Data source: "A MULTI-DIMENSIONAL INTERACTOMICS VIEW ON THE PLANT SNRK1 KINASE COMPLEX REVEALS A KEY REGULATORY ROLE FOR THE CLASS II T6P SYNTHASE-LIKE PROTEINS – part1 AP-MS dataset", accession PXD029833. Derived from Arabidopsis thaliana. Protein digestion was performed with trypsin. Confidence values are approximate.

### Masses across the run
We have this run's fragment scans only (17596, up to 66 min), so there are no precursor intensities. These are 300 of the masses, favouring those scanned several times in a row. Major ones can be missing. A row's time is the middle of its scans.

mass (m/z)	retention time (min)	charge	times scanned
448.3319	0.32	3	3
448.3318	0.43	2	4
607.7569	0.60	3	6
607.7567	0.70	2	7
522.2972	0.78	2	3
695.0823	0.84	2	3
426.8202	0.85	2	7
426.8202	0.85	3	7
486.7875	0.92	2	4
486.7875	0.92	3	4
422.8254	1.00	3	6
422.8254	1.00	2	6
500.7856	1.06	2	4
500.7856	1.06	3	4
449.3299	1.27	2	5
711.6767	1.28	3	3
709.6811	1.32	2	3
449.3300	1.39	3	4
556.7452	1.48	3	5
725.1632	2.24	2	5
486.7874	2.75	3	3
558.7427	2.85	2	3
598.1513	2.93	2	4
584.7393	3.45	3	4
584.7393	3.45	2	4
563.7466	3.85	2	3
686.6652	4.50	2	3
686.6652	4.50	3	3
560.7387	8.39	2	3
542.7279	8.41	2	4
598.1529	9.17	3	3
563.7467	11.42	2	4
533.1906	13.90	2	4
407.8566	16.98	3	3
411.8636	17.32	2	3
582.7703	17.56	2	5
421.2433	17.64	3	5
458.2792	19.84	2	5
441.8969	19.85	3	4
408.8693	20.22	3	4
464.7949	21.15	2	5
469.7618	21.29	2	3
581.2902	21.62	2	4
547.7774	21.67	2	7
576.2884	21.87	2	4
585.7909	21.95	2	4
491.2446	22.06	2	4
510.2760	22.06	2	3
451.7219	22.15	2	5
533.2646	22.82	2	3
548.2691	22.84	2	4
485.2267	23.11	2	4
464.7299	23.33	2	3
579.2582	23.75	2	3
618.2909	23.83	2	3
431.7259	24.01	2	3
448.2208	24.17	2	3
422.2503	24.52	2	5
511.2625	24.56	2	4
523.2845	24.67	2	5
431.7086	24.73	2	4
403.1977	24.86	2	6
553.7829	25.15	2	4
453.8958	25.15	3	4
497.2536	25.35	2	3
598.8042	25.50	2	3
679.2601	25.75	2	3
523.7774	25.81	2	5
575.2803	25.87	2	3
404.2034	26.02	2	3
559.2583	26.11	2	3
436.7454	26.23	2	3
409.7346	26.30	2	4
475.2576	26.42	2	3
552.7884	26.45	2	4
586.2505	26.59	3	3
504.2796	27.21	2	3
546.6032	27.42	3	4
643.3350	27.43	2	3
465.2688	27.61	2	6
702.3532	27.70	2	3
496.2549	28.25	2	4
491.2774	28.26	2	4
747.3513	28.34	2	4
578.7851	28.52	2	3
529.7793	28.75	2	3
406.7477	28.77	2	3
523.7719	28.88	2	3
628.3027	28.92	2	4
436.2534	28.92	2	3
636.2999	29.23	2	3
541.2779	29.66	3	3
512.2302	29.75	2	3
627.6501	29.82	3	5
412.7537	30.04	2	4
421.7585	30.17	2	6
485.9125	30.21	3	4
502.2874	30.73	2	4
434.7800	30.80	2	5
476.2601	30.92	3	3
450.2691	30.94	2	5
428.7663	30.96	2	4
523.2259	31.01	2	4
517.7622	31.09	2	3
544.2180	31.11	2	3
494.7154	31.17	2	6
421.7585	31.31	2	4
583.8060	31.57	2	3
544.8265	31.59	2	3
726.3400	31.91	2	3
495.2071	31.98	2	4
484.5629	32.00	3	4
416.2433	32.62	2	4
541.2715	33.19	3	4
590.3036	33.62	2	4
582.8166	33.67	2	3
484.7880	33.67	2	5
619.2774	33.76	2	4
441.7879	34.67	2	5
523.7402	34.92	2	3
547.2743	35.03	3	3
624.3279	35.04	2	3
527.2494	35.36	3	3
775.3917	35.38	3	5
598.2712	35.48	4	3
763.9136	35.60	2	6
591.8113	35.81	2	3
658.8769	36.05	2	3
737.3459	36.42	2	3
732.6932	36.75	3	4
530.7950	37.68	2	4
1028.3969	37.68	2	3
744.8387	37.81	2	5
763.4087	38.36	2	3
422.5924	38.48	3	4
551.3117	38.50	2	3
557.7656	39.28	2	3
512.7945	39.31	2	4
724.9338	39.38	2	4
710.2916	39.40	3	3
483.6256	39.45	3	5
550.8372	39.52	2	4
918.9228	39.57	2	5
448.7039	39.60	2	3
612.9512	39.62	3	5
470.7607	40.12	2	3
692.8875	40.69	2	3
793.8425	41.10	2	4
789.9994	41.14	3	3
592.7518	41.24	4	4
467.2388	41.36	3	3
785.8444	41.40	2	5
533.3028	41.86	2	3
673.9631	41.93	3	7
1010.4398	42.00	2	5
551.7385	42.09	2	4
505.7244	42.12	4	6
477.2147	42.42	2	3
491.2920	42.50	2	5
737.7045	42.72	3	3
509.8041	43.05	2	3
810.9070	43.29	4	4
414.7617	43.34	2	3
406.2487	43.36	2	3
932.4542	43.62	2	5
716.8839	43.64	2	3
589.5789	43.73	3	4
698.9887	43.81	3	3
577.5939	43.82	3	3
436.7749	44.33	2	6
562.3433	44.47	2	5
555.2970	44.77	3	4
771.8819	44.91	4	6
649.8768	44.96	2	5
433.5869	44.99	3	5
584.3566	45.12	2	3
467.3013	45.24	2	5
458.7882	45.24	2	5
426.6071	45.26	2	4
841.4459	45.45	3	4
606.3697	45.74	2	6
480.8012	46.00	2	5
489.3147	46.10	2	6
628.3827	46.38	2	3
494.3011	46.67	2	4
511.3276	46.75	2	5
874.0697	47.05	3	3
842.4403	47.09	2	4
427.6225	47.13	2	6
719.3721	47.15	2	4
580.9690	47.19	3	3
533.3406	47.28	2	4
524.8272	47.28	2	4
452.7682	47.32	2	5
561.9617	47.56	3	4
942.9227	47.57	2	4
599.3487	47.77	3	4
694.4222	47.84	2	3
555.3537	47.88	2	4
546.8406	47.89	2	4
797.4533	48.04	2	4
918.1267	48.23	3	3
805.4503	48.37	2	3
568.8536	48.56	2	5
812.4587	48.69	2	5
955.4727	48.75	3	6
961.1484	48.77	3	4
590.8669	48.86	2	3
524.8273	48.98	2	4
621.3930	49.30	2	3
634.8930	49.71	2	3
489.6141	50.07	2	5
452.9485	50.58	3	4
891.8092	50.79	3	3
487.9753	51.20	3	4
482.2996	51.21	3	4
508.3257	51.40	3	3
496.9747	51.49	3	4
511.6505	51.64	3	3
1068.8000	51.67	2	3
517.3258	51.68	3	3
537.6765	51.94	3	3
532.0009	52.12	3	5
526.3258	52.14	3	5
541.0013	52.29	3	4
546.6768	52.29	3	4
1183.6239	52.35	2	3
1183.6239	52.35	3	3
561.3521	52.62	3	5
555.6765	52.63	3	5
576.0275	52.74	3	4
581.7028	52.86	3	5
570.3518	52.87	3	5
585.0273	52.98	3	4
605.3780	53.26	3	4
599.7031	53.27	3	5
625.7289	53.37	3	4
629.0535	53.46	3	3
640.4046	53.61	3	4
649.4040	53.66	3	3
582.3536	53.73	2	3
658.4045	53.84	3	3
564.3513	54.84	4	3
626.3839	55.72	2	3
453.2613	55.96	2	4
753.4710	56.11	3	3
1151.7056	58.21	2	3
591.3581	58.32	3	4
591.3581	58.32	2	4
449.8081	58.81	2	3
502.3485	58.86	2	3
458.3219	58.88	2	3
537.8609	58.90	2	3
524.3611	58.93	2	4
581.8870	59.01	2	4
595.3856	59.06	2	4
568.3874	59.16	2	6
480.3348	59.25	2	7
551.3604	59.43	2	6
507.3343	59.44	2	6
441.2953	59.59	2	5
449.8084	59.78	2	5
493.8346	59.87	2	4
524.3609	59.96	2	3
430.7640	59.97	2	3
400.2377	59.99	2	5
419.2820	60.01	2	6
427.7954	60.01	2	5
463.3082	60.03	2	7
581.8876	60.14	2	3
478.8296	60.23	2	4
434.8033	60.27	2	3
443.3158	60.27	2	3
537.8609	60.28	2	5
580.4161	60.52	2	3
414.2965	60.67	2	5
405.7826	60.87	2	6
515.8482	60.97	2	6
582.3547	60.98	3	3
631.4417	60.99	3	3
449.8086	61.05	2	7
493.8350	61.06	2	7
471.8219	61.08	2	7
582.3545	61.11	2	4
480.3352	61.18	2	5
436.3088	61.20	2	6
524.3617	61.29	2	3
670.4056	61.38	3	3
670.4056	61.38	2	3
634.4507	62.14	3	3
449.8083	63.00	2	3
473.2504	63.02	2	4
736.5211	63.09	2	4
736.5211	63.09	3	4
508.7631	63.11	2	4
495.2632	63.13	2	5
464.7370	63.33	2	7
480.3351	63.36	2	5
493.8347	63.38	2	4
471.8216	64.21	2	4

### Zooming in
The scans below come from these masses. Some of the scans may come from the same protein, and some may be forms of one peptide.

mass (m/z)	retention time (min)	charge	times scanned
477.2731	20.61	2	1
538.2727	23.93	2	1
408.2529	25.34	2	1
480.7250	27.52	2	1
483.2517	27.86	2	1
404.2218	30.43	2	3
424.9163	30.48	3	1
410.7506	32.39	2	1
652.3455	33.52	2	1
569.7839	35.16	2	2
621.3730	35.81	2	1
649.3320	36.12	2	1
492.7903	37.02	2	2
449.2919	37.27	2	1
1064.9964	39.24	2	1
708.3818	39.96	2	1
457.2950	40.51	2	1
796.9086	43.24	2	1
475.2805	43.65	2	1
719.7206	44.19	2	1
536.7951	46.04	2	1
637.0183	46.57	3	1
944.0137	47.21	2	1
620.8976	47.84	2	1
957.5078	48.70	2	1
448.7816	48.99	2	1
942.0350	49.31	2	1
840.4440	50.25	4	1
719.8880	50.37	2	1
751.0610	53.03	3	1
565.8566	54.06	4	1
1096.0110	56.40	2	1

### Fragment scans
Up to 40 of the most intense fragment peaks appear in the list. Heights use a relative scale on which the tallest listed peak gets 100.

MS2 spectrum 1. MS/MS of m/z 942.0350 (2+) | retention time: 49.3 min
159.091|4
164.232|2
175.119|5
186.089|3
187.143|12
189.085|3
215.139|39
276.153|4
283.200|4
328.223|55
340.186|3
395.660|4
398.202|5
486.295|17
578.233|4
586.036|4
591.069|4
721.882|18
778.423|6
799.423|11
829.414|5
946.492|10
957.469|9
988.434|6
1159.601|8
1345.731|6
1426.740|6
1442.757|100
Peptide: TLLLPSVNVFNAQPLEK
Match probability: 0.99
Source protein: Leucine-rich repeat (LRR) family protein (At5g22320, A0A5S9Y680)
Peak annotations: 1442.757 = y13, 328.223 = b3, 215.139 = b2, 721.882 = y13++, 486.295 = y4, 187.143 = a2, 799.423 = y7, 946.492 = y8, 1159.601 = y10, 778.423 = y14++, 1345.731 = y12, 398.202 = int(PSVN), 276.153 = y2, 340.186 = int(PLE)

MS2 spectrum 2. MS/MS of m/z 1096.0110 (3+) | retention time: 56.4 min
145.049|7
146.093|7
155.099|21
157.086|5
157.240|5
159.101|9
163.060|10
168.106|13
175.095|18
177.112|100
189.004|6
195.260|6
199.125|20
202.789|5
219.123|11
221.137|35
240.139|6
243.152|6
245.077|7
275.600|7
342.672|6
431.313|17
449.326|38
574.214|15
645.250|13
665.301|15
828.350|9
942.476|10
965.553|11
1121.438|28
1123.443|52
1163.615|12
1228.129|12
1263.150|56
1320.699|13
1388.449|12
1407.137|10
Peptide: not identified

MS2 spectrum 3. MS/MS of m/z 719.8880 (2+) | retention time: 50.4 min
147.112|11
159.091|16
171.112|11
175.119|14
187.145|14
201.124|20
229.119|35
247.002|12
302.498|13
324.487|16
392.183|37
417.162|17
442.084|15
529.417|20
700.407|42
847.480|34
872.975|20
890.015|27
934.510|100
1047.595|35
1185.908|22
Peptide: DLYLSFQGLLNR
Match probability: 0.99
Source protein: hypothetical protein (At1g16520, A0A178W1A5)
Peak annotations: 934.510 = y8, 700.407 = y6, 392.183 = b3, 229.119 = b2, 1047.595 = y9, 847.480 = y7, 201.124 = a2, 175.119 = y1, 171.112 = int(GL)

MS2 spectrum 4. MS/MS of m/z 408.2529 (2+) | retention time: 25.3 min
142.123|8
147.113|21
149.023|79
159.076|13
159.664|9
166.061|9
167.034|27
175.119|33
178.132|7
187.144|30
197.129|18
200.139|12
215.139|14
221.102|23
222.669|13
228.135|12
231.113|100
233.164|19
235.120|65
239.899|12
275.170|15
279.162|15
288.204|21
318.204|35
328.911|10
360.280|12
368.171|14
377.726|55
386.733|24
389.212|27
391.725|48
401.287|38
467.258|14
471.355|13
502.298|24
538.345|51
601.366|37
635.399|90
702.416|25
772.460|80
Peptide: LTVLNAGK
Match probability: 0.99
Source protein: Leucine-rich repeat (LRR) family protein (At5g22320, A0A5S9Y680)
Peak annotations: 601.366 = y6, 187.144 = a2, 389.212 = y4, 702.416 = y7, 502.298 = y5, 147.113 = y1, 197.129 = b2-H2O, 275.170 = y3, 215.139 = b2

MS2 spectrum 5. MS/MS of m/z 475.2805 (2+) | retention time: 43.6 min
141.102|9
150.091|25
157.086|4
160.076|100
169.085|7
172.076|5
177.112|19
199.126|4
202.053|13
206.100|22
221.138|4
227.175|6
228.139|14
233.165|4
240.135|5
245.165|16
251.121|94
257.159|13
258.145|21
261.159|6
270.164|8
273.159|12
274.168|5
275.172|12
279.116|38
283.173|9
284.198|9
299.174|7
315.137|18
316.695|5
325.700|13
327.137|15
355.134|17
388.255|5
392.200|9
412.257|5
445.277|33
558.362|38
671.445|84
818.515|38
Peptide: MFLLGLQK
Match probability: 0.99
Source protein: Transcription factor KUA1 (KUA1, Q9LVS0)
Peak annotations: 251.121 = a2, 671.445 = y6, 818.515 = y7, 279.116 = b2, 558.362 = y5, 445.277 = y4, 258.145 = y2-NH3, 257.159 = y2-H2O, 275.172 = y2, 284.198 = int(LLG), 392.200 = b3, 299.174 = int(GLQ), 261.159 = int(FL), 227.175 = int(LL), 388.255 = y3, 412.257 = int(LGLQ), 233.165 = int(FL-CO)

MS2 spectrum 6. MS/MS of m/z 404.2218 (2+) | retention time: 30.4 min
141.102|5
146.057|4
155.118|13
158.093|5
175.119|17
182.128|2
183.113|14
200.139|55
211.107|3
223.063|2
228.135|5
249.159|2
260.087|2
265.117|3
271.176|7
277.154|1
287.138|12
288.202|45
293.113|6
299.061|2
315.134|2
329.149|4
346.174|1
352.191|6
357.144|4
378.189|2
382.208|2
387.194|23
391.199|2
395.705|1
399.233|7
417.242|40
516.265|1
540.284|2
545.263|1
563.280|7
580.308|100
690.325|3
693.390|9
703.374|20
Peptide: GVAYEIR
Match probability: 0.40
Alternatives: GVAEYIR, probability 0.15
The peaks leave doubt about the order of one residue pair.
Peak annotations (top candidate): 580.308 = y4, 200.139 = a3, 288.202 = y2, 417.242 = y3, 175.119 = y1, 399.233 = y3-H2O, 563.280 = y4-NH3, 271.176 = y2-NH3, 293.113 = int(YE), 228.135 = b3, 158.093 = y1-NH3, 265.117 = int(YE-CO), 391.199 = b4, 395.705 = prec-NH3++

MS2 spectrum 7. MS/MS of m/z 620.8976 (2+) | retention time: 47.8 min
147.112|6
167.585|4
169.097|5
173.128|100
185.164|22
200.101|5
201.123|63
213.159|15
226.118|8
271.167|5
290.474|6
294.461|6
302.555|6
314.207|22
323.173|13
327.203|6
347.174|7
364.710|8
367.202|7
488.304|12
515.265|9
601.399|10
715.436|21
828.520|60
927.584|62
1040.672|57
Peptide: TVIVLNLELVK
Match probability: 0.99
Source protein: Peroxisomal and mitochondrial division factor 1 (PMD1, Q9LXR8)
Peak annotations: 173.128 = a2, 201.123 = b2, 927.584 = y8, 828.520 = y7, 1040.672 = y9, 185.164 = int(VI-CO), 314.207 = b3, 715.436 = y6, 213.159 = int(VI), 488.304 = y4, 601.399 = y5, 147.112 = y1, 327.203 = int(VLN)

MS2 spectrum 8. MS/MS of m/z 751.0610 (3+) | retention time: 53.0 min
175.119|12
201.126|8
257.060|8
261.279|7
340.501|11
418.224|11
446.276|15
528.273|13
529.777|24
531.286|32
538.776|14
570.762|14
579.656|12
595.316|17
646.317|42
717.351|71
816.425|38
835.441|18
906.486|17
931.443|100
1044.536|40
Peptide: KFAVQNFATSLLDVADNLER
Match probability: 0.99
Source protein: GrpE protein homolog 1, mitochondrial (Mge1, Q9FLP3)
Peak annotations: 931.443 = y8, 717.351 = y6, 646.317 = y5, 1044.536 = y9, 816.425 = y7, 531.286 = y4, 835.441 = b7, 595.316 = b11-H2O++, 906.486 = b8, 446.276 = b4, 538.776 = b10-H2O++, 175.119 = y1, 418.224 = b7++

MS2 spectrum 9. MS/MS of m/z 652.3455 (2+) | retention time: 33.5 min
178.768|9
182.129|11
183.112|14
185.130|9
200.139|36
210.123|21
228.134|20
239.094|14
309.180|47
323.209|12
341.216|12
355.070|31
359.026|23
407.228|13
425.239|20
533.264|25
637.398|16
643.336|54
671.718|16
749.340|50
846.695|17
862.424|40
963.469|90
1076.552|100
Peptide: QVLTLTDEAASR
Match probability: 0.90
Source protein: Iron-sulfur assembly protein IscA-like 1, mitochondrial (At2g16710, Q8LBM4)
Peak annotations: 1076.552 = y10, 963.469 = y9, 643.336 = prec-H2O++, 749.340 = y7, 862.424 = y8, 200.139 = a2, 533.264 = y5, 210.123 = b2-H2O, 425.239 = b4-NH3, 228.134 = b2, 323.209 = b3-H2O, 341.216 = b3

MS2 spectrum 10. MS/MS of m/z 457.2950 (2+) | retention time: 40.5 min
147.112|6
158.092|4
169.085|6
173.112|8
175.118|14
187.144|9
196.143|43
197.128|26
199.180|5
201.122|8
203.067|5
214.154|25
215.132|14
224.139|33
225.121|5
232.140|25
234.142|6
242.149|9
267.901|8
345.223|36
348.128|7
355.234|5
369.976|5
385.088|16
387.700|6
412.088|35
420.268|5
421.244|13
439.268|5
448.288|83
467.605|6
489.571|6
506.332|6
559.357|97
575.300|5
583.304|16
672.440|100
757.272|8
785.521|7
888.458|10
Peptide: QLLTLIGR
Match probability: 0.99
Source protein: RuvB-like helicase (AN1_LOCUS27104, A0A654GEZ2)
Peak annotations: 672.440 = y6, 559.357 = y5, 448.288 = prec-H2O++, 345.223 = y3, 224.139 = b2-H2O, 214.154 = a2, 232.140 = y2, 175.118 = y1, 242.149 = b2, 785.521 = y7, 355.234 = b3, 225.121 = b2-NH3, 158.092 = y1-NH3

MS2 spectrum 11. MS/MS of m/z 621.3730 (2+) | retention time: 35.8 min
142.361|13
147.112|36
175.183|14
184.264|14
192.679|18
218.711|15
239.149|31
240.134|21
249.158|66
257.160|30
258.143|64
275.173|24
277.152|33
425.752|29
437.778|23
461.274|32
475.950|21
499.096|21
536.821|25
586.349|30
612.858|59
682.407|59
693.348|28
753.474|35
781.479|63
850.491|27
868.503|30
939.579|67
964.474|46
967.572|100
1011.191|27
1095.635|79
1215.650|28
Peptide: VRVPMVVSVQK
Match probability: 0.99
Source protein: At5g02050 (At5g02050, Q9LZM6)
Peak annotations: 967.572 = b9, 1095.635 = b10, 939.579 = a9, 258.143 = y2-NH3, 781.479 = b7, 682.407 = b6, 612.858 = prec-NH3++, 147.112 = y1, 461.274 = y4, 239.149 = b2-NH3, 868.503 = b8, 257.160 = y2-H2O, 425.752 = b8-H2O++, 850.491 = b8-H2O, 275.173 = y2

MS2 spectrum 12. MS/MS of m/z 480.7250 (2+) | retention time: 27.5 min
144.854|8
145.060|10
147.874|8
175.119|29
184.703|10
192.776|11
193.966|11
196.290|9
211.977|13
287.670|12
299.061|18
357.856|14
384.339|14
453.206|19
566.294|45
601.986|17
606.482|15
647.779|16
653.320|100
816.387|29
Peptide: SGYSLYDR
Match probability: 0.99
Source protein: GrpE protein homolog 1, mitochondrial (Mge1, Q9FLP3)
Peak annotations: 653.320 = y5, 566.294 = y4, 175.119 = y1, 816.387 = y6, 453.206 = y3, 145.060 = b2

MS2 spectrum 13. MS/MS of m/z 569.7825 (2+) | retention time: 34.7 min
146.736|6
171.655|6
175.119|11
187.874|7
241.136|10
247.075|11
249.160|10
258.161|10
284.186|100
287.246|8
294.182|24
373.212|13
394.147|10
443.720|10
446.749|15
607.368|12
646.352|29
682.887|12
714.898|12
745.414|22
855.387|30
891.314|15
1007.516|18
Peptide: MDFVDDKLR
Match probability: 0.99
Source protein: Iron-sulfur assembly protein IscA-like 1, mitochondrial (At2g16710, Q8LBM4) (or a close relative)
Peak annotations: 646.352 = y5, 745.414 = y6, 1007.516 = y8, 446.749 = y7++, 373.212 = y6++, 247.075 = b2, 175.119 = y1, 394.147 = b3

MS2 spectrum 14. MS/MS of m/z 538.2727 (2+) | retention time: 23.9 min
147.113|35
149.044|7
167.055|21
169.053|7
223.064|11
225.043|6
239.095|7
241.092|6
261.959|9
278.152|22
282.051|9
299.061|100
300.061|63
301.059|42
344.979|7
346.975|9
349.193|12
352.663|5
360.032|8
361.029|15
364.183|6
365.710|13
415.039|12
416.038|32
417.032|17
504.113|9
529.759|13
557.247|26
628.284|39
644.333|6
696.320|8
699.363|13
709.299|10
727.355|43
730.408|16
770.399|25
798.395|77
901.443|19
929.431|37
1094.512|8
Peptide: RMGPDAVAMK
Match probability: 0.99
Source protein: hypothetical protein (AT9943_LOCUS5020, A0A7G2E4G7)
Peak annotations: 798.395 = b8, 727.355 = b7, 628.284 = b6, 929.431 = b9, 147.113 = y1, 557.247 = b5, 770.399 = y8-H2O, 278.152 = y2, 901.443 = y9-H2O, 699.363 = a7, 529.759 = prec-NH3++, 349.193 = y3, 364.183 = b7++

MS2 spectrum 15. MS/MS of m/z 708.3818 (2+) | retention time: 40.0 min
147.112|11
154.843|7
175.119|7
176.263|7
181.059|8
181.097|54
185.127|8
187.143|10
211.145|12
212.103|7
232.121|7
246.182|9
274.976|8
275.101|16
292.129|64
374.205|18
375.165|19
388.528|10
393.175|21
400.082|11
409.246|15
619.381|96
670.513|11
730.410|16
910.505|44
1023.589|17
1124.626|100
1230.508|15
Peptide: YQTLYQPLYVK
Match probability: 0.99
Source protein: Nucleosome assembly protein 1;1 (NAP1;1, Q9SZI2)
Peak annotations: 1124.626 = y9, 619.381 = y5, 292.129 = b2, 910.505 = y7, 393.175 = b3, 375.165 = b3-H2O, 374.205 = int(PLY), 1023.589 = y8, 730.410 = y6-NH3, 275.101 = b2-NH3, 409.246 = y3, 211.145 = int(PL), 147.112 = y1, 246.182 = y2

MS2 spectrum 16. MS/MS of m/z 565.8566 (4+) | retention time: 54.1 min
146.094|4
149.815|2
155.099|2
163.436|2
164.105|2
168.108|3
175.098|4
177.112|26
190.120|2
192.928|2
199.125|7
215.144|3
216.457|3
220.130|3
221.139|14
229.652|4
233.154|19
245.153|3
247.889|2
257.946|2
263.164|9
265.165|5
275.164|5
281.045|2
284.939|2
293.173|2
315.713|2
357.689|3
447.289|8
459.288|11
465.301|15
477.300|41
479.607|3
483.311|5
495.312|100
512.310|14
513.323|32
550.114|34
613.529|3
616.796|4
Peptide: none found

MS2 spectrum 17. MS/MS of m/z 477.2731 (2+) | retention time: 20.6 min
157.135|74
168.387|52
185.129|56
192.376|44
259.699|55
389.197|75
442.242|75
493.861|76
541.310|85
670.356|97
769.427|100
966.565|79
Peptide: AIVEVTGHK
Match probability: 0.99
Source protein: hypothetical protein (AT9943_LOCUS20785, A0A7G2FF59)
Peak annotations: 769.427 = y7, 670.356 = y6, 541.310 = y5, 442.242 = y4, 157.135 = a2, 185.129 = b2

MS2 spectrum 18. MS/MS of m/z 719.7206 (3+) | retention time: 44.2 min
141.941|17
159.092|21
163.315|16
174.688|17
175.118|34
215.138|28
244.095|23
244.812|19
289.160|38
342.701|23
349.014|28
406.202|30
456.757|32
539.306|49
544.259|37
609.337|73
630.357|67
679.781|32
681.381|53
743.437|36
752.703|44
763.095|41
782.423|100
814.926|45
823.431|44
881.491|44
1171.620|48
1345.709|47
Peptide: LRGQAWVTFSEVTAAGHAVR as its M+1 isotope
Match probability: 0.90
Source protein: U2 small nuclear ribonucleoprotein B'' (U2B'', O22922)
Peak annotations: 782.423 = y8, 681.381 = y7, 539.306 = y5, 1345.709 = y13, 881.491 = y9, 175.118 = y1, 456.757 = b8++, 159.092 = immonium W

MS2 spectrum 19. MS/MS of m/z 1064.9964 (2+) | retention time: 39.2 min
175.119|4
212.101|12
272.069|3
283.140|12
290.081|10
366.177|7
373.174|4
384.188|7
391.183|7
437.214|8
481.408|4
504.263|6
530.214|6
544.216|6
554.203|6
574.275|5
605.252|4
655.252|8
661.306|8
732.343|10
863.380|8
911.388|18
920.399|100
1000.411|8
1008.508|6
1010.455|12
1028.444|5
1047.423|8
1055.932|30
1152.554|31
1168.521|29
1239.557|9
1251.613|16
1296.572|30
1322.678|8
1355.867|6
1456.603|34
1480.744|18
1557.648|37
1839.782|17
Peptide: TTESETGTAVGSFSQAALEDK
Match probability: 0.90
Source protein: Ribosomal RNA-processing 7 protein (RRP7, A0A1P8BGF0)
Peak annotations: 1152.554 = y11, 1480.744 = y15, 1251.613 = y12, 732.343 = y15-NH3++, 1322.678 = y13, 391.183 = y3, 1008.508 = y9, 530.214 = b5-H2O, 504.263 = y4, 373.174 = y3-H2O

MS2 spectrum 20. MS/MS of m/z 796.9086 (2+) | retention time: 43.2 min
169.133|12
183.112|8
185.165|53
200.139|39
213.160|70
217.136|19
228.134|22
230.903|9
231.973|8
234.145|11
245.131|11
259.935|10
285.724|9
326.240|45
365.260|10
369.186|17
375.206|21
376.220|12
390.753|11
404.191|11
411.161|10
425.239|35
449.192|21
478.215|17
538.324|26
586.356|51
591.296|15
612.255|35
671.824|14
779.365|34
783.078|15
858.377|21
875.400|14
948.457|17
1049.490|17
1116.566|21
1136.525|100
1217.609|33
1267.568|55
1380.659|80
Peptide: LVLMSTEEVLEDSK
Match probability: 0.99
Source protein: Ubiquitin-like domain-containing protein (C24_LOCUS25902, A0A5S9YEY4)
Peak annotations: 1136.525 = y10, 1380.659 = y12, 213.160 = b2, 1267.568 = y11, 185.165 = a2, 326.240 = b3, 217.136 = int(LM-CO), 948.457 = y8, 1049.490 = y9, 478.215 = y4, 591.296 = y5, 234.145 = y2, 245.131 = int(LM)

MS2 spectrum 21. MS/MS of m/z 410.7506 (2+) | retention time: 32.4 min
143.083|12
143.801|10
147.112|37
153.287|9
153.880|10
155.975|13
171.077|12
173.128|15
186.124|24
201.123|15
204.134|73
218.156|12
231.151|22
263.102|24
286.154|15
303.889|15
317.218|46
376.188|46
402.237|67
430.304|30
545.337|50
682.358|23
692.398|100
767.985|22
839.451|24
Peptide: KFDILGK
Match probability: 0.98
Source protein: hypothetical protein (AT9943_LOCUS5020, A0A7G2E4G7)
Peak annotations: 692.398 = y6, 204.134 = y2, 402.237 = prec-NH3++, 545.337 = y5, 376.188 = int(FDI), 317.218 = y3, 147.112 = y1, 430.304 = y4, 263.102 = int(FD), 186.124 = y2-H2O

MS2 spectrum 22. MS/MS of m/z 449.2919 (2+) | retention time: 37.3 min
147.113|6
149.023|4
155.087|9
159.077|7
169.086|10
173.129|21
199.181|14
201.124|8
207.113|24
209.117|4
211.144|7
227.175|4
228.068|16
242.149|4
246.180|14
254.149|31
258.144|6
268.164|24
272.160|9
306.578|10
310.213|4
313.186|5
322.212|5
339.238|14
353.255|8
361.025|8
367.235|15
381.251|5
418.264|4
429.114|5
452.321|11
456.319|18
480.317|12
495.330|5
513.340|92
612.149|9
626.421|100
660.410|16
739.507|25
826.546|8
Peptide: ASIIGPLVK
Match probability: 0.99
Source protein: DEAD-box ATP-dependent RNA helicase 9, mitochondrial (RH9, Q9LUW6)
Peak annotations: 626.421 = y6, 513.340 = y5, 254.149 = b3-H2O, 739.507 = y7, 268.164 = int(IGP), 173.129 = int(SI-CO), 456.319 = y4, 367.235 = b4-H2O, 199.181 = int(II-CO), 246.180 = y2, 272.160 = b3, 826.546 = y8, 201.124 = int(SI), 211.144 = int(PL), 159.077 = b2, 147.113 = y1, 381.251 = int(IIGP), 310.213 = int(PLV), 227.175 = int(II)

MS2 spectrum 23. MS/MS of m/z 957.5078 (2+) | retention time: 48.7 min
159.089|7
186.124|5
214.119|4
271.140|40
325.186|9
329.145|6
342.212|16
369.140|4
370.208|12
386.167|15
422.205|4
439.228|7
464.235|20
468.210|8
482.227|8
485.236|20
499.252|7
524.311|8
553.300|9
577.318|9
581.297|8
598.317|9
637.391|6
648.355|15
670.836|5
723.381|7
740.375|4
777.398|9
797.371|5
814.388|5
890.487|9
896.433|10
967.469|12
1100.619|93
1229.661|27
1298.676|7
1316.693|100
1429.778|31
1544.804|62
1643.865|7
Peptide: VGNVDISEPILEAISTEK
Match probability: 0.99
Source protein: Ribosomal RNA-processing 7 protein (RRP7, A0A1P8BGF0)
Peak annotations: 1316.693 = y12, 1100.619 = y10, 1544.804 = y14, 271.140 = b3, 1429.778 = y13, 1229.661 = y11, 485.236 = b5, 464.235 = y4, 342.212 = a4, 648.355 = y6, 386.167 = int(GNVD), 370.208 = b4, 777.398 = y7, 890.487 = y8, 577.318 = y5, 598.317 = b6, 468.210 = b5-NH3, 581.297 = b6-NH3, 524.311 = int(PILEA), 1298.676 = y12-H2O, 1643.865 = y15, 637.391 = int(PILEAI), 329.145 = int(NVD), 814.388 = b8, 186.124 = int(NV-CO), 797.371 = b8-NH3, 214.119 = int(NV)

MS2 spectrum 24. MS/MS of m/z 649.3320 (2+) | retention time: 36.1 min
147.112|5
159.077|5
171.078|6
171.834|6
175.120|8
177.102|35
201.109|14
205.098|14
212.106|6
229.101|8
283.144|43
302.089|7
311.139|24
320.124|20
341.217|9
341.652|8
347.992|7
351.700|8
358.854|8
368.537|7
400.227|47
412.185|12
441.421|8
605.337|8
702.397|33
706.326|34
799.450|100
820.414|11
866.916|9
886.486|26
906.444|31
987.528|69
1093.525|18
Peptide: YFTSPPPVYAR
Match probability: 0.99
Source protein: hypothetical protein (AT9943_LOCUS1742, A0A7G2DW37)
Peak annotations: 799.450 = y7, 987.528 = y9, 400.227 = y7++, 283.144 = a2, 702.397 = y6, 886.486 = y8, 311.139 = b2, 412.185 = b3, 175.120 = y1, 351.700 = y6++, 605.337 = y5

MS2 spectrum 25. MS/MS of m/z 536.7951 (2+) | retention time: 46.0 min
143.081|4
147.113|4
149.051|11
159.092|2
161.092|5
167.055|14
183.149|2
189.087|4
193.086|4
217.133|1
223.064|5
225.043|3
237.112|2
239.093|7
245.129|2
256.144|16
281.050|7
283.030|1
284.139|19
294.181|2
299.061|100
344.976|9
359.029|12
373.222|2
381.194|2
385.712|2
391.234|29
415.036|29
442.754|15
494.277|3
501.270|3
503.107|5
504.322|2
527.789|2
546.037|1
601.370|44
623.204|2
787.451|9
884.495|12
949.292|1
Peptide: STPWPLPFK
Match probability: 0.99
Source protein: Small ribosomal subunit protein bTHXm (At2g21290, Q9SJU8)
Peak annotations: 601.370 = y5, 391.234 = y3, 442.754 = y7++, 884.495 = y7, 787.451 = y6, 161.092 = a2, 189.087 = b2, 147.113 = y1, 494.277 = int(PWPL), 159.092 = immonium W, 294.181 = y2, 381.194 = int(PWP), 373.222 = y3-H2O, 504.322 = y4, 527.789 = prec-H2O++, 385.712 = y6-NH3++

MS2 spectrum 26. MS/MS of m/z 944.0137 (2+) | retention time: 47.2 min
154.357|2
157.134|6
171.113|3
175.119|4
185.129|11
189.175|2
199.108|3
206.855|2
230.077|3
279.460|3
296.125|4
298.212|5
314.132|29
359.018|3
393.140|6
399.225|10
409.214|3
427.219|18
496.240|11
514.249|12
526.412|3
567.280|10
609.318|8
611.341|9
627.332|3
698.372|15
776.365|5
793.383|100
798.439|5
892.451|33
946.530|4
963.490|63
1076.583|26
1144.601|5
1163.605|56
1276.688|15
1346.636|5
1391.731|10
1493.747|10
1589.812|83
Peptide: ALIPTDLSIAVPEGTYAR
Match probability: 0.99
Source protein: Deoxyuridine 5'-triphosphate nucleotidohydrolase (AN1_LOCUS15031, A0A654FDH8)
Peak annotations: 793.383 = y7, 1589.812 = y15, 963.490 = y9, 1163.605 = y11, 892.451 = y8, 314.132 = int(PTD), 1076.583 = y10, 427.219 = int(IPTD), 1276.688 = y12, 514.249 = int(PTDLS), 185.129 = b2, 611.341 = b6, 157.134 = a2, 298.212 = b3, 296.125 = int(PTD-H2O), 175.119 = y1, 199.108 = int(PT), 627.332 = int(PTDLSI), 171.113 = int(AV), 409.214 = y3

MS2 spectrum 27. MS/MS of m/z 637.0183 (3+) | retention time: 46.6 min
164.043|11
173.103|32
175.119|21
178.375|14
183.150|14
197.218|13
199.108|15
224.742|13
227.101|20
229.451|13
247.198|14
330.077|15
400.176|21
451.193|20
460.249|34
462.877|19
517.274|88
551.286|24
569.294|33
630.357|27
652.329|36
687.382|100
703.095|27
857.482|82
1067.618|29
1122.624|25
Peptide: ATPEVATATPLGLGLGGLDR
Match probability: 0.90
Source protein: Ubiquitin-like domain-containing protein (Q9FH07)
Peak annotations: 687.382 = y7, 517.274 = y5, 857.482 = y9, 652.329 = b7-H2O, 460.249 = y4, 569.294 = b6, 1067.618 = y11, 630.357 = y6, 551.286 = b6-H2O, 175.119 = y1, 227.101 = int(PE), 199.108 = int(TP)

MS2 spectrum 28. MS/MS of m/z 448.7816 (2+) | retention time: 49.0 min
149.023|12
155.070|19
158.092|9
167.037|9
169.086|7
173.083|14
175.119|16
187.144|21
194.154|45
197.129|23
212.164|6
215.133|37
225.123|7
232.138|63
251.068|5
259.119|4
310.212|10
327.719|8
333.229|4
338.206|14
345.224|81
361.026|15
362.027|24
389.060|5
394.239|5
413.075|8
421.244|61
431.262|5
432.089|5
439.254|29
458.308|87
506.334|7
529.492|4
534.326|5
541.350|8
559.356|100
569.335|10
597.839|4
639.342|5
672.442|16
Relative to scan 10, the neutral mass is about 17.03 Da lighter. Recurring here: scan 10's y1, y2, y3, y5 and y6. Moved by the same mass: scan 10's b2 to 225.123, b3 to 338.206.
Peptide: [Gln->pyro-Glu]-QLLTLIGR
Match probability: 0.99
Source protein: RuvB-like helicase (AN1_LOCUS27104, A0A654GEZ2)
Peak annotations: 559.356 = y5, 458.308 = y4, 345.224 = y3, 232.138 = y2, 421.244 = b4-H2O, 439.254 = b4, 197.129 = a2, 672.442 = y6, 175.119 = y1, 338.206 = b3, 310.212 = a3, 158.092 = y1-NH3, 327.719 = y6-H2O++, 225.123 = b2, 534.326 = b5-H2O

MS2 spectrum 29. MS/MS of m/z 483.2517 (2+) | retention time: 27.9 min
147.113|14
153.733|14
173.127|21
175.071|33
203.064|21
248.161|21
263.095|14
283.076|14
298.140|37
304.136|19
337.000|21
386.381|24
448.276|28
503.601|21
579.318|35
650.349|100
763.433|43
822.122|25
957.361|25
Peptide: DSLAMTVTK
Match probability: 0.99
Source protein: hypothetical protein (At1g16520, A0A178W1A5)
Peak annotations: 650.349 = y6, 763.433 = y7, 298.140 = b3-H2O, 579.318 = y5, 175.071 = a2, 448.276 = y4, 203.064 = b2, 248.161 = y2, 147.113 = y1

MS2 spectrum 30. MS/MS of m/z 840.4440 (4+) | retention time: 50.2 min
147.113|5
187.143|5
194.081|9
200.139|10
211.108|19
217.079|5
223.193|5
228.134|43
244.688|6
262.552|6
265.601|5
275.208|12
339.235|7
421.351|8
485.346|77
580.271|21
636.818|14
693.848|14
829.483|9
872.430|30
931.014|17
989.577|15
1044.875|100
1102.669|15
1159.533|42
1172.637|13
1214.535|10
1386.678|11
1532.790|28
Peptide: VQPNRFELDTGEILTLDDAELNQYVPLKK
Match probability: 0.90
Source protein: KRR1 family protein (At3g24080, F4J5D3)
Peak annotations: 485.346 = y4, 228.134 = b2, 1532.790 = y13, 211.108 = b2-NH3, 1102.669 = y9, 989.577 = y8, 693.848 = b12++, 275.208 = y2, 1386.678 = b12, 200.139 = a2, 147.113 = y1

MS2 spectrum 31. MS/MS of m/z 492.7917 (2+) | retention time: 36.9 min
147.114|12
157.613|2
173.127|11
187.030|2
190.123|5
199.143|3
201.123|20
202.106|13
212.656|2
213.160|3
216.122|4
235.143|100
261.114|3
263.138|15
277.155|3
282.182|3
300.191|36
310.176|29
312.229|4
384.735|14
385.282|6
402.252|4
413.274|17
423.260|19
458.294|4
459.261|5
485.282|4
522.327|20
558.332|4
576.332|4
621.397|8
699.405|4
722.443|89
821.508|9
Peptide: YVTVVLYK
Match probability: 0.99
Source protein: SNF1-related protein kinase regulatory subunit beta-2 (KINB2, Q9SCY5)
Peak annotations: 235.143 = a2, 722.443 = y6, 300.191 = int(VTV), 310.176 = y2, 201.123 = int(VT), 522.327 = y4, 423.260 = y3, 413.274 = int(TVVL), 263.138 = b2, 147.114 = y1, 173.127 = int(VT-CO), 821.508 = y7, 621.397 = y5, 312.229 = int(VVL), 402.252 = y7-H2O++, 213.160 = int(VL), 277.155 = int(LY), 199.143 = int(VV), 282.182 = int(VTV-H2O)

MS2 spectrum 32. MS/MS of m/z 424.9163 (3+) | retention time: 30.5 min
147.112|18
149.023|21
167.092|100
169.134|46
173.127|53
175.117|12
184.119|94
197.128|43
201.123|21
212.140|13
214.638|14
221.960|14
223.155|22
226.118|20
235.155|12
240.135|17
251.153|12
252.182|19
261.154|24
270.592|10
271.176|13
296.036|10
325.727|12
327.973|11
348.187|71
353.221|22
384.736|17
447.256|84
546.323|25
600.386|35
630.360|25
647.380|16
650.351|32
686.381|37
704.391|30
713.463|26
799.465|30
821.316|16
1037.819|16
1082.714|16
Peptide: MKPVIGTVVSNK
Match probability: 0.99
Source protein: Small ribosomal subunit protein uS17c (AN1_LOCUS4058, A0A654EH23)
Peak annotations: 447.256 = y4, 348.187 = y3, 686.381 = y7-H2O, 799.465 = y8-H2O, 704.391 = y7, 546.323 = y5, 261.154 = y2, 147.112 = y1

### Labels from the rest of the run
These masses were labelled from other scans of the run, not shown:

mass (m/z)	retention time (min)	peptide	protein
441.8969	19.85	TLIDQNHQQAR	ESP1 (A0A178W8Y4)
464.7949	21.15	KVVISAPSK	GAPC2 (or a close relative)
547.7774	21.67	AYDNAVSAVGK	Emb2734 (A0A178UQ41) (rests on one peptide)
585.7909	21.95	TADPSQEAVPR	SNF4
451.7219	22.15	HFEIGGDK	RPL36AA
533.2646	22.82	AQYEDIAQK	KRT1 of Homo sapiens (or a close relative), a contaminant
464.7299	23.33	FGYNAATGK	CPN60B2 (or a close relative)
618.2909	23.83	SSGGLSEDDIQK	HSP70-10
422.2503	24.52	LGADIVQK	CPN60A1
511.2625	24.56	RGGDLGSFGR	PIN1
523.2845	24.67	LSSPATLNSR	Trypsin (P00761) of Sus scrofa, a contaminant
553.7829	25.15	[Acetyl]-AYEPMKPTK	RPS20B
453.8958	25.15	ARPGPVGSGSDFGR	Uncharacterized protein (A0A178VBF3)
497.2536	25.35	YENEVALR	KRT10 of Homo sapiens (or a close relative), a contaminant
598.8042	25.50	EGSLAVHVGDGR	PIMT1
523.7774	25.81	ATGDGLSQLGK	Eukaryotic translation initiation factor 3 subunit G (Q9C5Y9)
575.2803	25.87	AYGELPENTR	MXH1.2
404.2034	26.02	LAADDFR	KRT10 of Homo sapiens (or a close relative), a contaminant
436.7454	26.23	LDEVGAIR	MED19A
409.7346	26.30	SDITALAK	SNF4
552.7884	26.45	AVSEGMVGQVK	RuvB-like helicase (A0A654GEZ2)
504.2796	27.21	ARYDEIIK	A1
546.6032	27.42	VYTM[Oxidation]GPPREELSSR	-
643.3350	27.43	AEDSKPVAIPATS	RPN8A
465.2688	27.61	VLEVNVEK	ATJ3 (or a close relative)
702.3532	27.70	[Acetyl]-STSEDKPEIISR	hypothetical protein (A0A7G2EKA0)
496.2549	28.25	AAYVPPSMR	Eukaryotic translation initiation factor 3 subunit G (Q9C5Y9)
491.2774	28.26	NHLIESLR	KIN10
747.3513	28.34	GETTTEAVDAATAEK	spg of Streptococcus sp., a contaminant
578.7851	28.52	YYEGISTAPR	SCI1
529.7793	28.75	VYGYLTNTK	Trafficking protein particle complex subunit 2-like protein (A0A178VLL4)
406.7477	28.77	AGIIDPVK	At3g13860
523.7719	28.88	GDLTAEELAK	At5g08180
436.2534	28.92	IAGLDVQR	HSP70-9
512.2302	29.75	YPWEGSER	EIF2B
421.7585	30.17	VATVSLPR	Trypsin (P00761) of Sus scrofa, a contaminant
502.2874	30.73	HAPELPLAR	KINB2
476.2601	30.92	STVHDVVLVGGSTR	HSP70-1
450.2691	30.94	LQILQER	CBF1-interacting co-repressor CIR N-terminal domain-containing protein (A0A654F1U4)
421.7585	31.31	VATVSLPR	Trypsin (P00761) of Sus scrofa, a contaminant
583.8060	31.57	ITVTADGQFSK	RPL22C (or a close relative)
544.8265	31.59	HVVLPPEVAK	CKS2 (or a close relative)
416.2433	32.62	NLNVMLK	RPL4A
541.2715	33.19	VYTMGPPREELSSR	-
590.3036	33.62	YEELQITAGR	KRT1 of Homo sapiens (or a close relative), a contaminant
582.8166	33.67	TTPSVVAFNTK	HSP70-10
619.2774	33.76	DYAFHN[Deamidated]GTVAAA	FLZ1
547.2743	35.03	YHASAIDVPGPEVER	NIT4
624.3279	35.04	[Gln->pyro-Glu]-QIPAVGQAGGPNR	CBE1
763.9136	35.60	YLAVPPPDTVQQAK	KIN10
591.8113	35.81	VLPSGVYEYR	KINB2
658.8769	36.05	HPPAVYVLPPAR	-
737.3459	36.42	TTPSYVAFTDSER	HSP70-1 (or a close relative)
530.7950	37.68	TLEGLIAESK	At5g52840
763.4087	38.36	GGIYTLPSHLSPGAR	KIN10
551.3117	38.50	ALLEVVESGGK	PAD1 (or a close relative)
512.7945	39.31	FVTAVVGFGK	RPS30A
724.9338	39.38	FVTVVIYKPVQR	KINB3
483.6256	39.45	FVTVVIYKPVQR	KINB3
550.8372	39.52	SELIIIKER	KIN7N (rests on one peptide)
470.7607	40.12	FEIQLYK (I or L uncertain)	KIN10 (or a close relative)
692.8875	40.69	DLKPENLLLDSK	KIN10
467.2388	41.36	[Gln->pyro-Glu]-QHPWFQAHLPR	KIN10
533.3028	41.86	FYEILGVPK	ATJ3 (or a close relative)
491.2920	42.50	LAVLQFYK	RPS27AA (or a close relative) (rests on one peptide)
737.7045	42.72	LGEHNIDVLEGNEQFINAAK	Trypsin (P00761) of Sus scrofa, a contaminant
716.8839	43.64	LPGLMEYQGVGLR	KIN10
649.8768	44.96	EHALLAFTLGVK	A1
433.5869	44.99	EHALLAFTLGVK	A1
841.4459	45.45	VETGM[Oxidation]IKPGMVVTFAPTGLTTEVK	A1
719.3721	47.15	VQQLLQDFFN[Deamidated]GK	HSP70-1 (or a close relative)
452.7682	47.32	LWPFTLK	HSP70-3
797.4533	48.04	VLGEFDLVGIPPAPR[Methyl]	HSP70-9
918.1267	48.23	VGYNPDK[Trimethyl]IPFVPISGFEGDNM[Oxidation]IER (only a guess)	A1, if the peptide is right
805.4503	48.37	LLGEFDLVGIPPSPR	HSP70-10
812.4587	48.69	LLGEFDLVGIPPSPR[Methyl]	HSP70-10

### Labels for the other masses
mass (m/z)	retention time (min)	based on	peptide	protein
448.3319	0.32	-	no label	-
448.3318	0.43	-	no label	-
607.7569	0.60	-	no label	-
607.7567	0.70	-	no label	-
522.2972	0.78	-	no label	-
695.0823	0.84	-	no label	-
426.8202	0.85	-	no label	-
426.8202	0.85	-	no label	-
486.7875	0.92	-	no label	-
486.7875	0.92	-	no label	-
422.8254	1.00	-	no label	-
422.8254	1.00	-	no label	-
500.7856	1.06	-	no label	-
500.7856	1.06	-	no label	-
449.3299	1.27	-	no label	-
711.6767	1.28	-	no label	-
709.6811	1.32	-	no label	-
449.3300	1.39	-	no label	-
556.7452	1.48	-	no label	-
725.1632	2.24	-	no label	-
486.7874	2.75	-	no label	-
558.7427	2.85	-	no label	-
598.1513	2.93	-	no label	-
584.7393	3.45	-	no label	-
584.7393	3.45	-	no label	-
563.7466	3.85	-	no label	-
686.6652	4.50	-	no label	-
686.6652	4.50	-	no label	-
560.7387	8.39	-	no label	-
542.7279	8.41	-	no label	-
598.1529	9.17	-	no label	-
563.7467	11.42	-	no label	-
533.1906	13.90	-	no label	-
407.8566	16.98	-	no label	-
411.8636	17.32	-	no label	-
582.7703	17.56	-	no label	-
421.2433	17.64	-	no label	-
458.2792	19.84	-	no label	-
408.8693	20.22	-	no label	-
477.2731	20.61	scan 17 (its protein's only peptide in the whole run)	AIVEVTGHK	hypothetical protein (A0A7G2FF59) (rests on one peptide)
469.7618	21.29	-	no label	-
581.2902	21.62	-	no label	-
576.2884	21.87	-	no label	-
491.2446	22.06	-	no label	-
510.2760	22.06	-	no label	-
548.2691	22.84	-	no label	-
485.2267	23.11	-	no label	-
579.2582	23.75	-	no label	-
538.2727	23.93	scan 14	RMGPDAVAMK	hypothetical protein (A0A7G2E4G7)
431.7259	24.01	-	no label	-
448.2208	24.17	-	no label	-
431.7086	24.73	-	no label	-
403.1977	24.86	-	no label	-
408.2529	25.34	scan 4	LTVLNAGK	Leucine-rich repeat (LRR) family protein (A0A5S9Y680)
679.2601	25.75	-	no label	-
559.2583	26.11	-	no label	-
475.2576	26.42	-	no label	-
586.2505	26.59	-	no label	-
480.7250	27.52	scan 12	SGYSLYDR	Mge1
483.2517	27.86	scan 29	DSLAMTVTK	hypothetical protein (A0A178W1A5)
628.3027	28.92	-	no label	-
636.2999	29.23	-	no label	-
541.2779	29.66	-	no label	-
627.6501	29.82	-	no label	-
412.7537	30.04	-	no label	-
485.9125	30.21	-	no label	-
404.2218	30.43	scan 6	GVAYEIR (only a guess)	-
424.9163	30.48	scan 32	MKPVIGTVVSNK	Small ribosomal subunit protein uS17c (A0A654EH23)
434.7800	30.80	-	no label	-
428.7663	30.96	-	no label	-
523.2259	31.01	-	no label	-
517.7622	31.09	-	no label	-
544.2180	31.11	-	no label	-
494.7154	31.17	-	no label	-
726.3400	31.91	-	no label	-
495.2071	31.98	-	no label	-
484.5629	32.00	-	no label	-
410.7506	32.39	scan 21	KFDILGK	hypothetical protein (A0A7G2E4G7)
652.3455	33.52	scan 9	QVLTLTDEAASR	At2g16710
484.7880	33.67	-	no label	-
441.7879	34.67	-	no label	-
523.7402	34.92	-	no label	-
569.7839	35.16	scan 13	MDFVDDKLR	At2g16710 (or a close relative)
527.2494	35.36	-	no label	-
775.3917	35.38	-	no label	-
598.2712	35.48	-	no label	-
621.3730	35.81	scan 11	VRVPMVVSVQK	At5g02050 (Q9LZM6)
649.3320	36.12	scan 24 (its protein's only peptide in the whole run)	YFTSPPPVYAR	hypothetical protein (A0A7G2DW37) (rests on one peptide)
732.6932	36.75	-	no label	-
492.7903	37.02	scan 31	YVTVVLYK	KINB2
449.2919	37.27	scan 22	ASIIGPLVK	RH9
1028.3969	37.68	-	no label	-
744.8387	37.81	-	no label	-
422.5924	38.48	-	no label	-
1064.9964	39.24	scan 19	TTESETGTAVGSFSQAALEDK	RRP7
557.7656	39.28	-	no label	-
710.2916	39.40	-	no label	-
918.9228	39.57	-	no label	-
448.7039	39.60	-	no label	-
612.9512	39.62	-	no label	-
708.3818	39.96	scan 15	YQTLYQPLYVK	NAP1;1
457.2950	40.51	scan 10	QLLTLIGR	RuvB-like helicase (A0A654GEZ2)
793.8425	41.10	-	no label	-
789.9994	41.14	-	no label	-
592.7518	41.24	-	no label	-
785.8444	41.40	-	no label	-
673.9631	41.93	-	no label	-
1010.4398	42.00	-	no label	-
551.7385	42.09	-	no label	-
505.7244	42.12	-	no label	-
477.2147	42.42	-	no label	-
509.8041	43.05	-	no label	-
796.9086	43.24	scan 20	LVLMSTEEVLEDSK	Ubiquitin-like domain-containing protein (A0A5S9YEY4)
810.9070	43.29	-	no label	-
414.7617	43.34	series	likely a PEG-type polymer or detergent, in a series 44.026 Da apart in neutral mass	-
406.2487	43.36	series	likely a PEG-type polymer or detergent, in a series 44.026 Da apart in neutral mass	-
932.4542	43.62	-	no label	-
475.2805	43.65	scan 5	MFLLGLQK	KUA1
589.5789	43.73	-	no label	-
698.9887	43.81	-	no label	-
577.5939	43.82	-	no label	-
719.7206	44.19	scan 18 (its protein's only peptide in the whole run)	LRGQAWVTFSEVTAAGHAVR as its M+1 isotope	U2B'' (rests on one peptide)
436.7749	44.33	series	likely a PEG-type polymer or detergent, in a series 44.026 Da apart in neutral mass	-
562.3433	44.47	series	likely a PEG-type polymer or detergent, in a series 44.026 Da apart in neutral mass	-
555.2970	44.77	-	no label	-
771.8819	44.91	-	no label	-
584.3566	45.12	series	likely a PEG-type polymer or detergent, in a series 44.026 Da apart in neutral mass	-
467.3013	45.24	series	likely a PEG-type polymer or detergent, in a series 44.026 Da apart in neutral mass	-
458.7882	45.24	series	likely a PEG-type polymer or detergent, in a series 44.026 Da apart in neutral mass	-
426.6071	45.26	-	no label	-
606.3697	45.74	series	likely a PEG-type polymer or detergent, in a series 44.026 Da apart in neutral mass	-
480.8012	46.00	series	likely a PEG-type polymer or detergent, in a series 44.026 Da apart in neutral mass	-
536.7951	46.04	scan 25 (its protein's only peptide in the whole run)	STPWPLPFK	At2g21290 (rests on one peptide)
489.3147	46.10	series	likely a PEG-type polymer or detergent, in a series 44.026 Da apart in neutral mass	-
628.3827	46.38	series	likely a PEG-type polymer or detergent, in a series 44.026 Da apart in neutral mass	-
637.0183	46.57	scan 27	ATPEVATATPLGLGLGGLDR	Ubiquitin-like domain-containing protein (Q9FH07)
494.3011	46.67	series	likely a PEG-type polymer or detergent, in a series 44.026 Da apart in neutral mass	-
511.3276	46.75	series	likely a PEG-type polymer or detergent, in a series 44.026 Da apart in neutral mass	-
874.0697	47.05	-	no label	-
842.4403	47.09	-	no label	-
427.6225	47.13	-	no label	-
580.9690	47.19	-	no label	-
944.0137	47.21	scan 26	ALIPTDLSIAVPEGTYAR	Deoxyuridine 5'-triphosphate nucleotidohydrolase (A0A654FDH8)
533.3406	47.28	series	likely a PEG-type polymer or detergent, in a series 44.026 Da apart in neutral mass	-
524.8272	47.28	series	likely a PEG-type polymer or detergent, in a series 44.026 Da apart in neutral mass	-
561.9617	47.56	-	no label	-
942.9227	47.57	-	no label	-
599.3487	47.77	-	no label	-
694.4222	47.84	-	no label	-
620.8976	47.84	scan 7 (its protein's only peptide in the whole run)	TVIVLNLELVK	PMD1 (rests on one peptide)
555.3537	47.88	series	likely a PEG-type polymer or detergent, in a series 44.026 Da apart in neutral mass	-
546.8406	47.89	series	likely a PEG-type polymer or detergent, in a series 44.026 Da apart in neutral mass	-
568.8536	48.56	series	likely a PEG-type polymer or detergent, in a series 44.026 Da apart in neutral mass	-
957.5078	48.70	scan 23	VGNVDISEPILEAISTEK	RRP7
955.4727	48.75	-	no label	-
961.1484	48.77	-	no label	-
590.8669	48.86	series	likely a PEG-type polymer or detergent, in a series 44.026 Da apart in neutral mass	-
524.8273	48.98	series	likely a PEG-type polymer or detergent, in a series 44.026 Da apart in neutral mass	-
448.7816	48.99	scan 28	[Gln->pyro-Glu]-QLLTLIGR	RuvB-like helicase (A0A654GEZ2)
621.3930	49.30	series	likely a PEG-type polymer or detergent, in a series 44.026 Da apart in neutral mass	-
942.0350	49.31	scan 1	TLLLPSVNVFNAQPLEK	Leucine-rich repeat (LRR) family protein (A0A5S9Y680)
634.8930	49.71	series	likely a PEG-type polymer or detergent, in a series 44.026 Da apart in neutral mass	-
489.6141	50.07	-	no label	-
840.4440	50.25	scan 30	VQPNRFELDTGEILTLDDAELNQYVPLKK	KRR1 family protein (F4J5D3)
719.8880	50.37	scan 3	DLYLSFQGLLNR	hypothetical protein (A0A178W1A5)
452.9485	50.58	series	likely a PEG-type polymer or detergent, in a series 44.026 Da apart in neutral mass	-
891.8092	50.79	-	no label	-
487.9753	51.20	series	likely a PEG-type polymer or detergent, in a series 44.026 Da apart in neutral mass	-
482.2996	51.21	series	likely a PEG-type polymer or detergent, in a series 44.026 Da apart in neutral mass	-
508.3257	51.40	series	likely a PEG-type polymer or detergent, in a series 44.026 Da apart in neutral mass	-
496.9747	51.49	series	likely a PEG-type polymer or detergent, in a series 44.026 Da apart in neutral mass	-
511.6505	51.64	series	likely a PEG-type polymer or detergent, in a series 44.026 Da apart in neutral mass	-
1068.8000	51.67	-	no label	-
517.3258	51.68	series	likely a PEG-type polymer or detergent, in a series 44.026 Da apart in neutral mass	-
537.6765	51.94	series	likely a PEG-type polymer or detergent, in a series 44.026 Da apart in neutral mass	-
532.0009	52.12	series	likely a PEG-type polymer or detergent, in a series 44.026 Da apart in neutral mass	-
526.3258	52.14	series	likely a PEG-type polymer or detergent, in a series 44.026 Da apart in neutral mass	-
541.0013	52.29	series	likely a PEG-type polymer or detergent, in a series 44.026 Da apart in neutral mass	-
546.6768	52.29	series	likely a PEG-type polymer or detergent, in a series 44.026 Da apart in neutral mass	-
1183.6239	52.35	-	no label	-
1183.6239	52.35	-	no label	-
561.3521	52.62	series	likely a PEG-type polymer or detergent, in a series 44.026 Da apart in neutral mass	-
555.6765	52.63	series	likely a PEG-type polymer or detergent, in a series 44.026 Da apart in neutral mass	-
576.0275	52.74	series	likely a PEG-type polymer or detergent, in a series 44.026 Da apart in neutral mass	-
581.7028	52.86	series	likely a PEG-type polymer or detergent, in a series 44.026 Da apart in neutral mass	-
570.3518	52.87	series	likely a PEG-type polymer or detergent, in a series 44.026 Da apart in neutral mass	-
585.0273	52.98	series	likely a PEG-type polymer or detergent, in a series 44.026 Da apart in neutral mass	-
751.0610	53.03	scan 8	KFAVQNFATSLLDVADNLER	Mge1
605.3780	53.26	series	likely a PEG-type polymer or detergent, in a series 44.026 Da apart in neutral mass	-
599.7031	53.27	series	likely a PEG-type polymer or detergent, in a series 44.026 Da apart in neutral mass	-
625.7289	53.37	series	likely a PEG-type polymer or detergent, in a series 44.026 Da apart in neutral mass	-
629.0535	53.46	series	likely a PEG-type polymer or detergent, in a series 44.026 Da apart in neutral mass	-
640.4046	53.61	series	likely a PEG-type polymer or detergent, in a series 44.026 Da apart in neutral mass	-
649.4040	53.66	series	likely a PEG-type polymer or detergent, in a series 44.026 Da apart in neutral mass	-
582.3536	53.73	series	likely a PEG-type polymer or detergent, in a series 44.026 Da apart in neutral mass	-
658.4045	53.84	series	likely a PEG-type polymer or detergent, in a series 44.026 Da apart in neutral mass	-
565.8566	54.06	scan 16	no label	-
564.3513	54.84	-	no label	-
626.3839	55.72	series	likely a PEG-type polymer or detergent, in a series 44.026 Da apart in neutral mass	-
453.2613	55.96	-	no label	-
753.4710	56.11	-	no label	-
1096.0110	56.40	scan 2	no label	-
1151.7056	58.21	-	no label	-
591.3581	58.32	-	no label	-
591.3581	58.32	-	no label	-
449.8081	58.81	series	likely a PEG-type polymer or detergent, in a series 44.026 Da apart in neutral mass	-
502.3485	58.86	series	likely a PEG-type polymer or detergent, in a series 44.026 Da apart in neutral mass	-
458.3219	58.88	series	likely a PEG-type polymer or detergent, in a series 44.026 Da apart in neutral mass	-
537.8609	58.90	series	likely a PEG-type polymer or detergent, in a series 44.026 Da apart in neutral mass	-
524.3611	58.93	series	likely a PEG-type polymer or detergent, in a series 44.026 Da apart in neutral mass	-
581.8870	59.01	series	likely a PEG-type polymer or detergent, in a series 44.026 Da apart in neutral mass	-
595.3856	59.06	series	likely a PEG-type polymer or detergent, in a series 44.026 Da apart in neutral mass	-
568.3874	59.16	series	likely a PEG-type polymer or detergent, in a series 44.026 Da apart in neutral mass	-
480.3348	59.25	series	likely a PEG-type polymer or detergent, in a series 44.026 Da apart in neutral mass	-
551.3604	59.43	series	likely a PEG-type polymer or detergent, in a series 44.026 Da apart in neutral mass	-
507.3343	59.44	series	likely a PEG-type polymer or detergent, in a series 44.026 Da apart in neutral mass	-
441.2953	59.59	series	likely a PEG-type polymer or detergent, in a series 44.026 Da apart in neutral mass	-
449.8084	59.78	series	likely a PEG-type polymer or detergent, in a series 44.026 Da apart in neutral mass	-
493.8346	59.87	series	likely a PEG-type polymer or detergent, in a series 44.026 Da apart in neutral mass	-
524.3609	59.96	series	likely a PEG-type polymer or detergent, in a series 44.026 Da apart in neutral mass	-
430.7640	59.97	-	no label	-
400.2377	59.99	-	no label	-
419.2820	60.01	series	likely a PEG-type polymer or detergent, in a series 44.026 Da apart in neutral mass	-
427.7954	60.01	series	likely a PEG-type polymer or detergent, in a series 44.026 Da apart in neutral mass	-
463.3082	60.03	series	likely a PEG-type polymer or detergent, in a series 44.026 Da apart in neutral mass	-
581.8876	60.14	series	likely a PEG-type polymer or detergent, in a series 44.026 Da apart in neutral mass	-
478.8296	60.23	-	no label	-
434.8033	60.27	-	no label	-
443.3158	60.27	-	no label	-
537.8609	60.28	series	likely a PEG-type polymer or detergent, in a series 44.026 Da apart in neutral mass	-
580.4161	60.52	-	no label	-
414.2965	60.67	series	likely a PEG-type polymer or detergent, in a series 44.026 Da apart in neutral mass	-
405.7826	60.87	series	likely a PEG-type polymer or detergent, in a series 44.026 Da apart in neutral mass	-
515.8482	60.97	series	likely a PEG-type polymer or detergent, in a series 44.026 Da apart in neutral mass	-
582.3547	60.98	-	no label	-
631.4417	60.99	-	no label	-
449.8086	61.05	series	likely a PEG-type polymer or detergent, in a series 44.026 Da apart in neutral mass	-
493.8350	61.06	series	likely a PEG-type polymer or detergent, in a series 44.026 Da apart in neutral mass	-
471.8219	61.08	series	likely a PEG-type polymer or detergent, in a series 44.026 Da apart in neutral mass	-
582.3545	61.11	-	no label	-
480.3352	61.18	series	likely a PEG-type polymer or detergent, in a series 44.026 Da apart in neutral mass	-
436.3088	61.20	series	likely a PEG-type polymer or detergent, in a series 44.026 Da apart in neutral mass	-
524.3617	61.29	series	likely a PEG-type polymer or detergent, in a series 44.026 Da apart in neutral mass	-
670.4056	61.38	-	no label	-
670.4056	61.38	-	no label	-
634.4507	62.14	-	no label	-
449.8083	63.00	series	likely a PEG-type polymer or detergent, in a series 44.026 Da apart in neutral mass	-
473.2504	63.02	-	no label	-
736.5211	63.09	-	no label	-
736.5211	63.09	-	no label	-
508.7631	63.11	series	likely a PEG-type polymer or detergent, in a series 44.026 Da apart in neutral mass	-
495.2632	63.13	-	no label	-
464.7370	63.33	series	likely a PEG-type polymer or detergent, in a series 44.026 Da apart in neutral mass	-
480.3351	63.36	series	likely a PEG-type polymer or detergent, in a series 44.026 Da apart in neutral mass	-
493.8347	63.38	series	likely a PEG-type polymer or detergent, in a series 44.026 Da apart in neutral mass	-
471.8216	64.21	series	likely a PEG-type polymer or detergent, in a series 44.026 Da apart in neutral mass	-

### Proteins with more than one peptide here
- Scans 1 and 4: 2 peptides of Leucine-rich repeat (LRR) family protein (At5g22320, A0A5S9Y680). These scans cover residues 87-94 and 247-263 of its 452 residues.
- Scans 3 and 29: 2 peptides of hypothetical protein (At1g16520, A0A178W1A5). These scans cover residues 98-106 and 311-322 of its 325 residues.
- Scans 8 and 12: 2 peptides of GrpE protein homolog 1, mitochondrial (Mge1, Q9FLP3). These scans cover residues 167-186 and 271-278 of its 302 residues.
- Scans 9 and 13: 2 peptides of Iron-sulfur assembly protein IscA-like 1, mitochondrial (At2g16710, Q8LBM4). These scans cover residues 21-32 and 96-104 of its 137 residues. 1 of the peptides could also come from a close relative.
- Scans 14 and 21: 2 peptides of hypothetical protein (AT9943_LOCUS5020, A0A7G2E4G7). These scans cover residues 18-27 and 45-51 of its 906 residues.
- Scans 19 and 23: 2 peptides of Ribosomal RNA-processing 7 protein (RRP7, A0A1P8BGF0). These scans cover residues 102-119 and 252-272 of its 325 residues.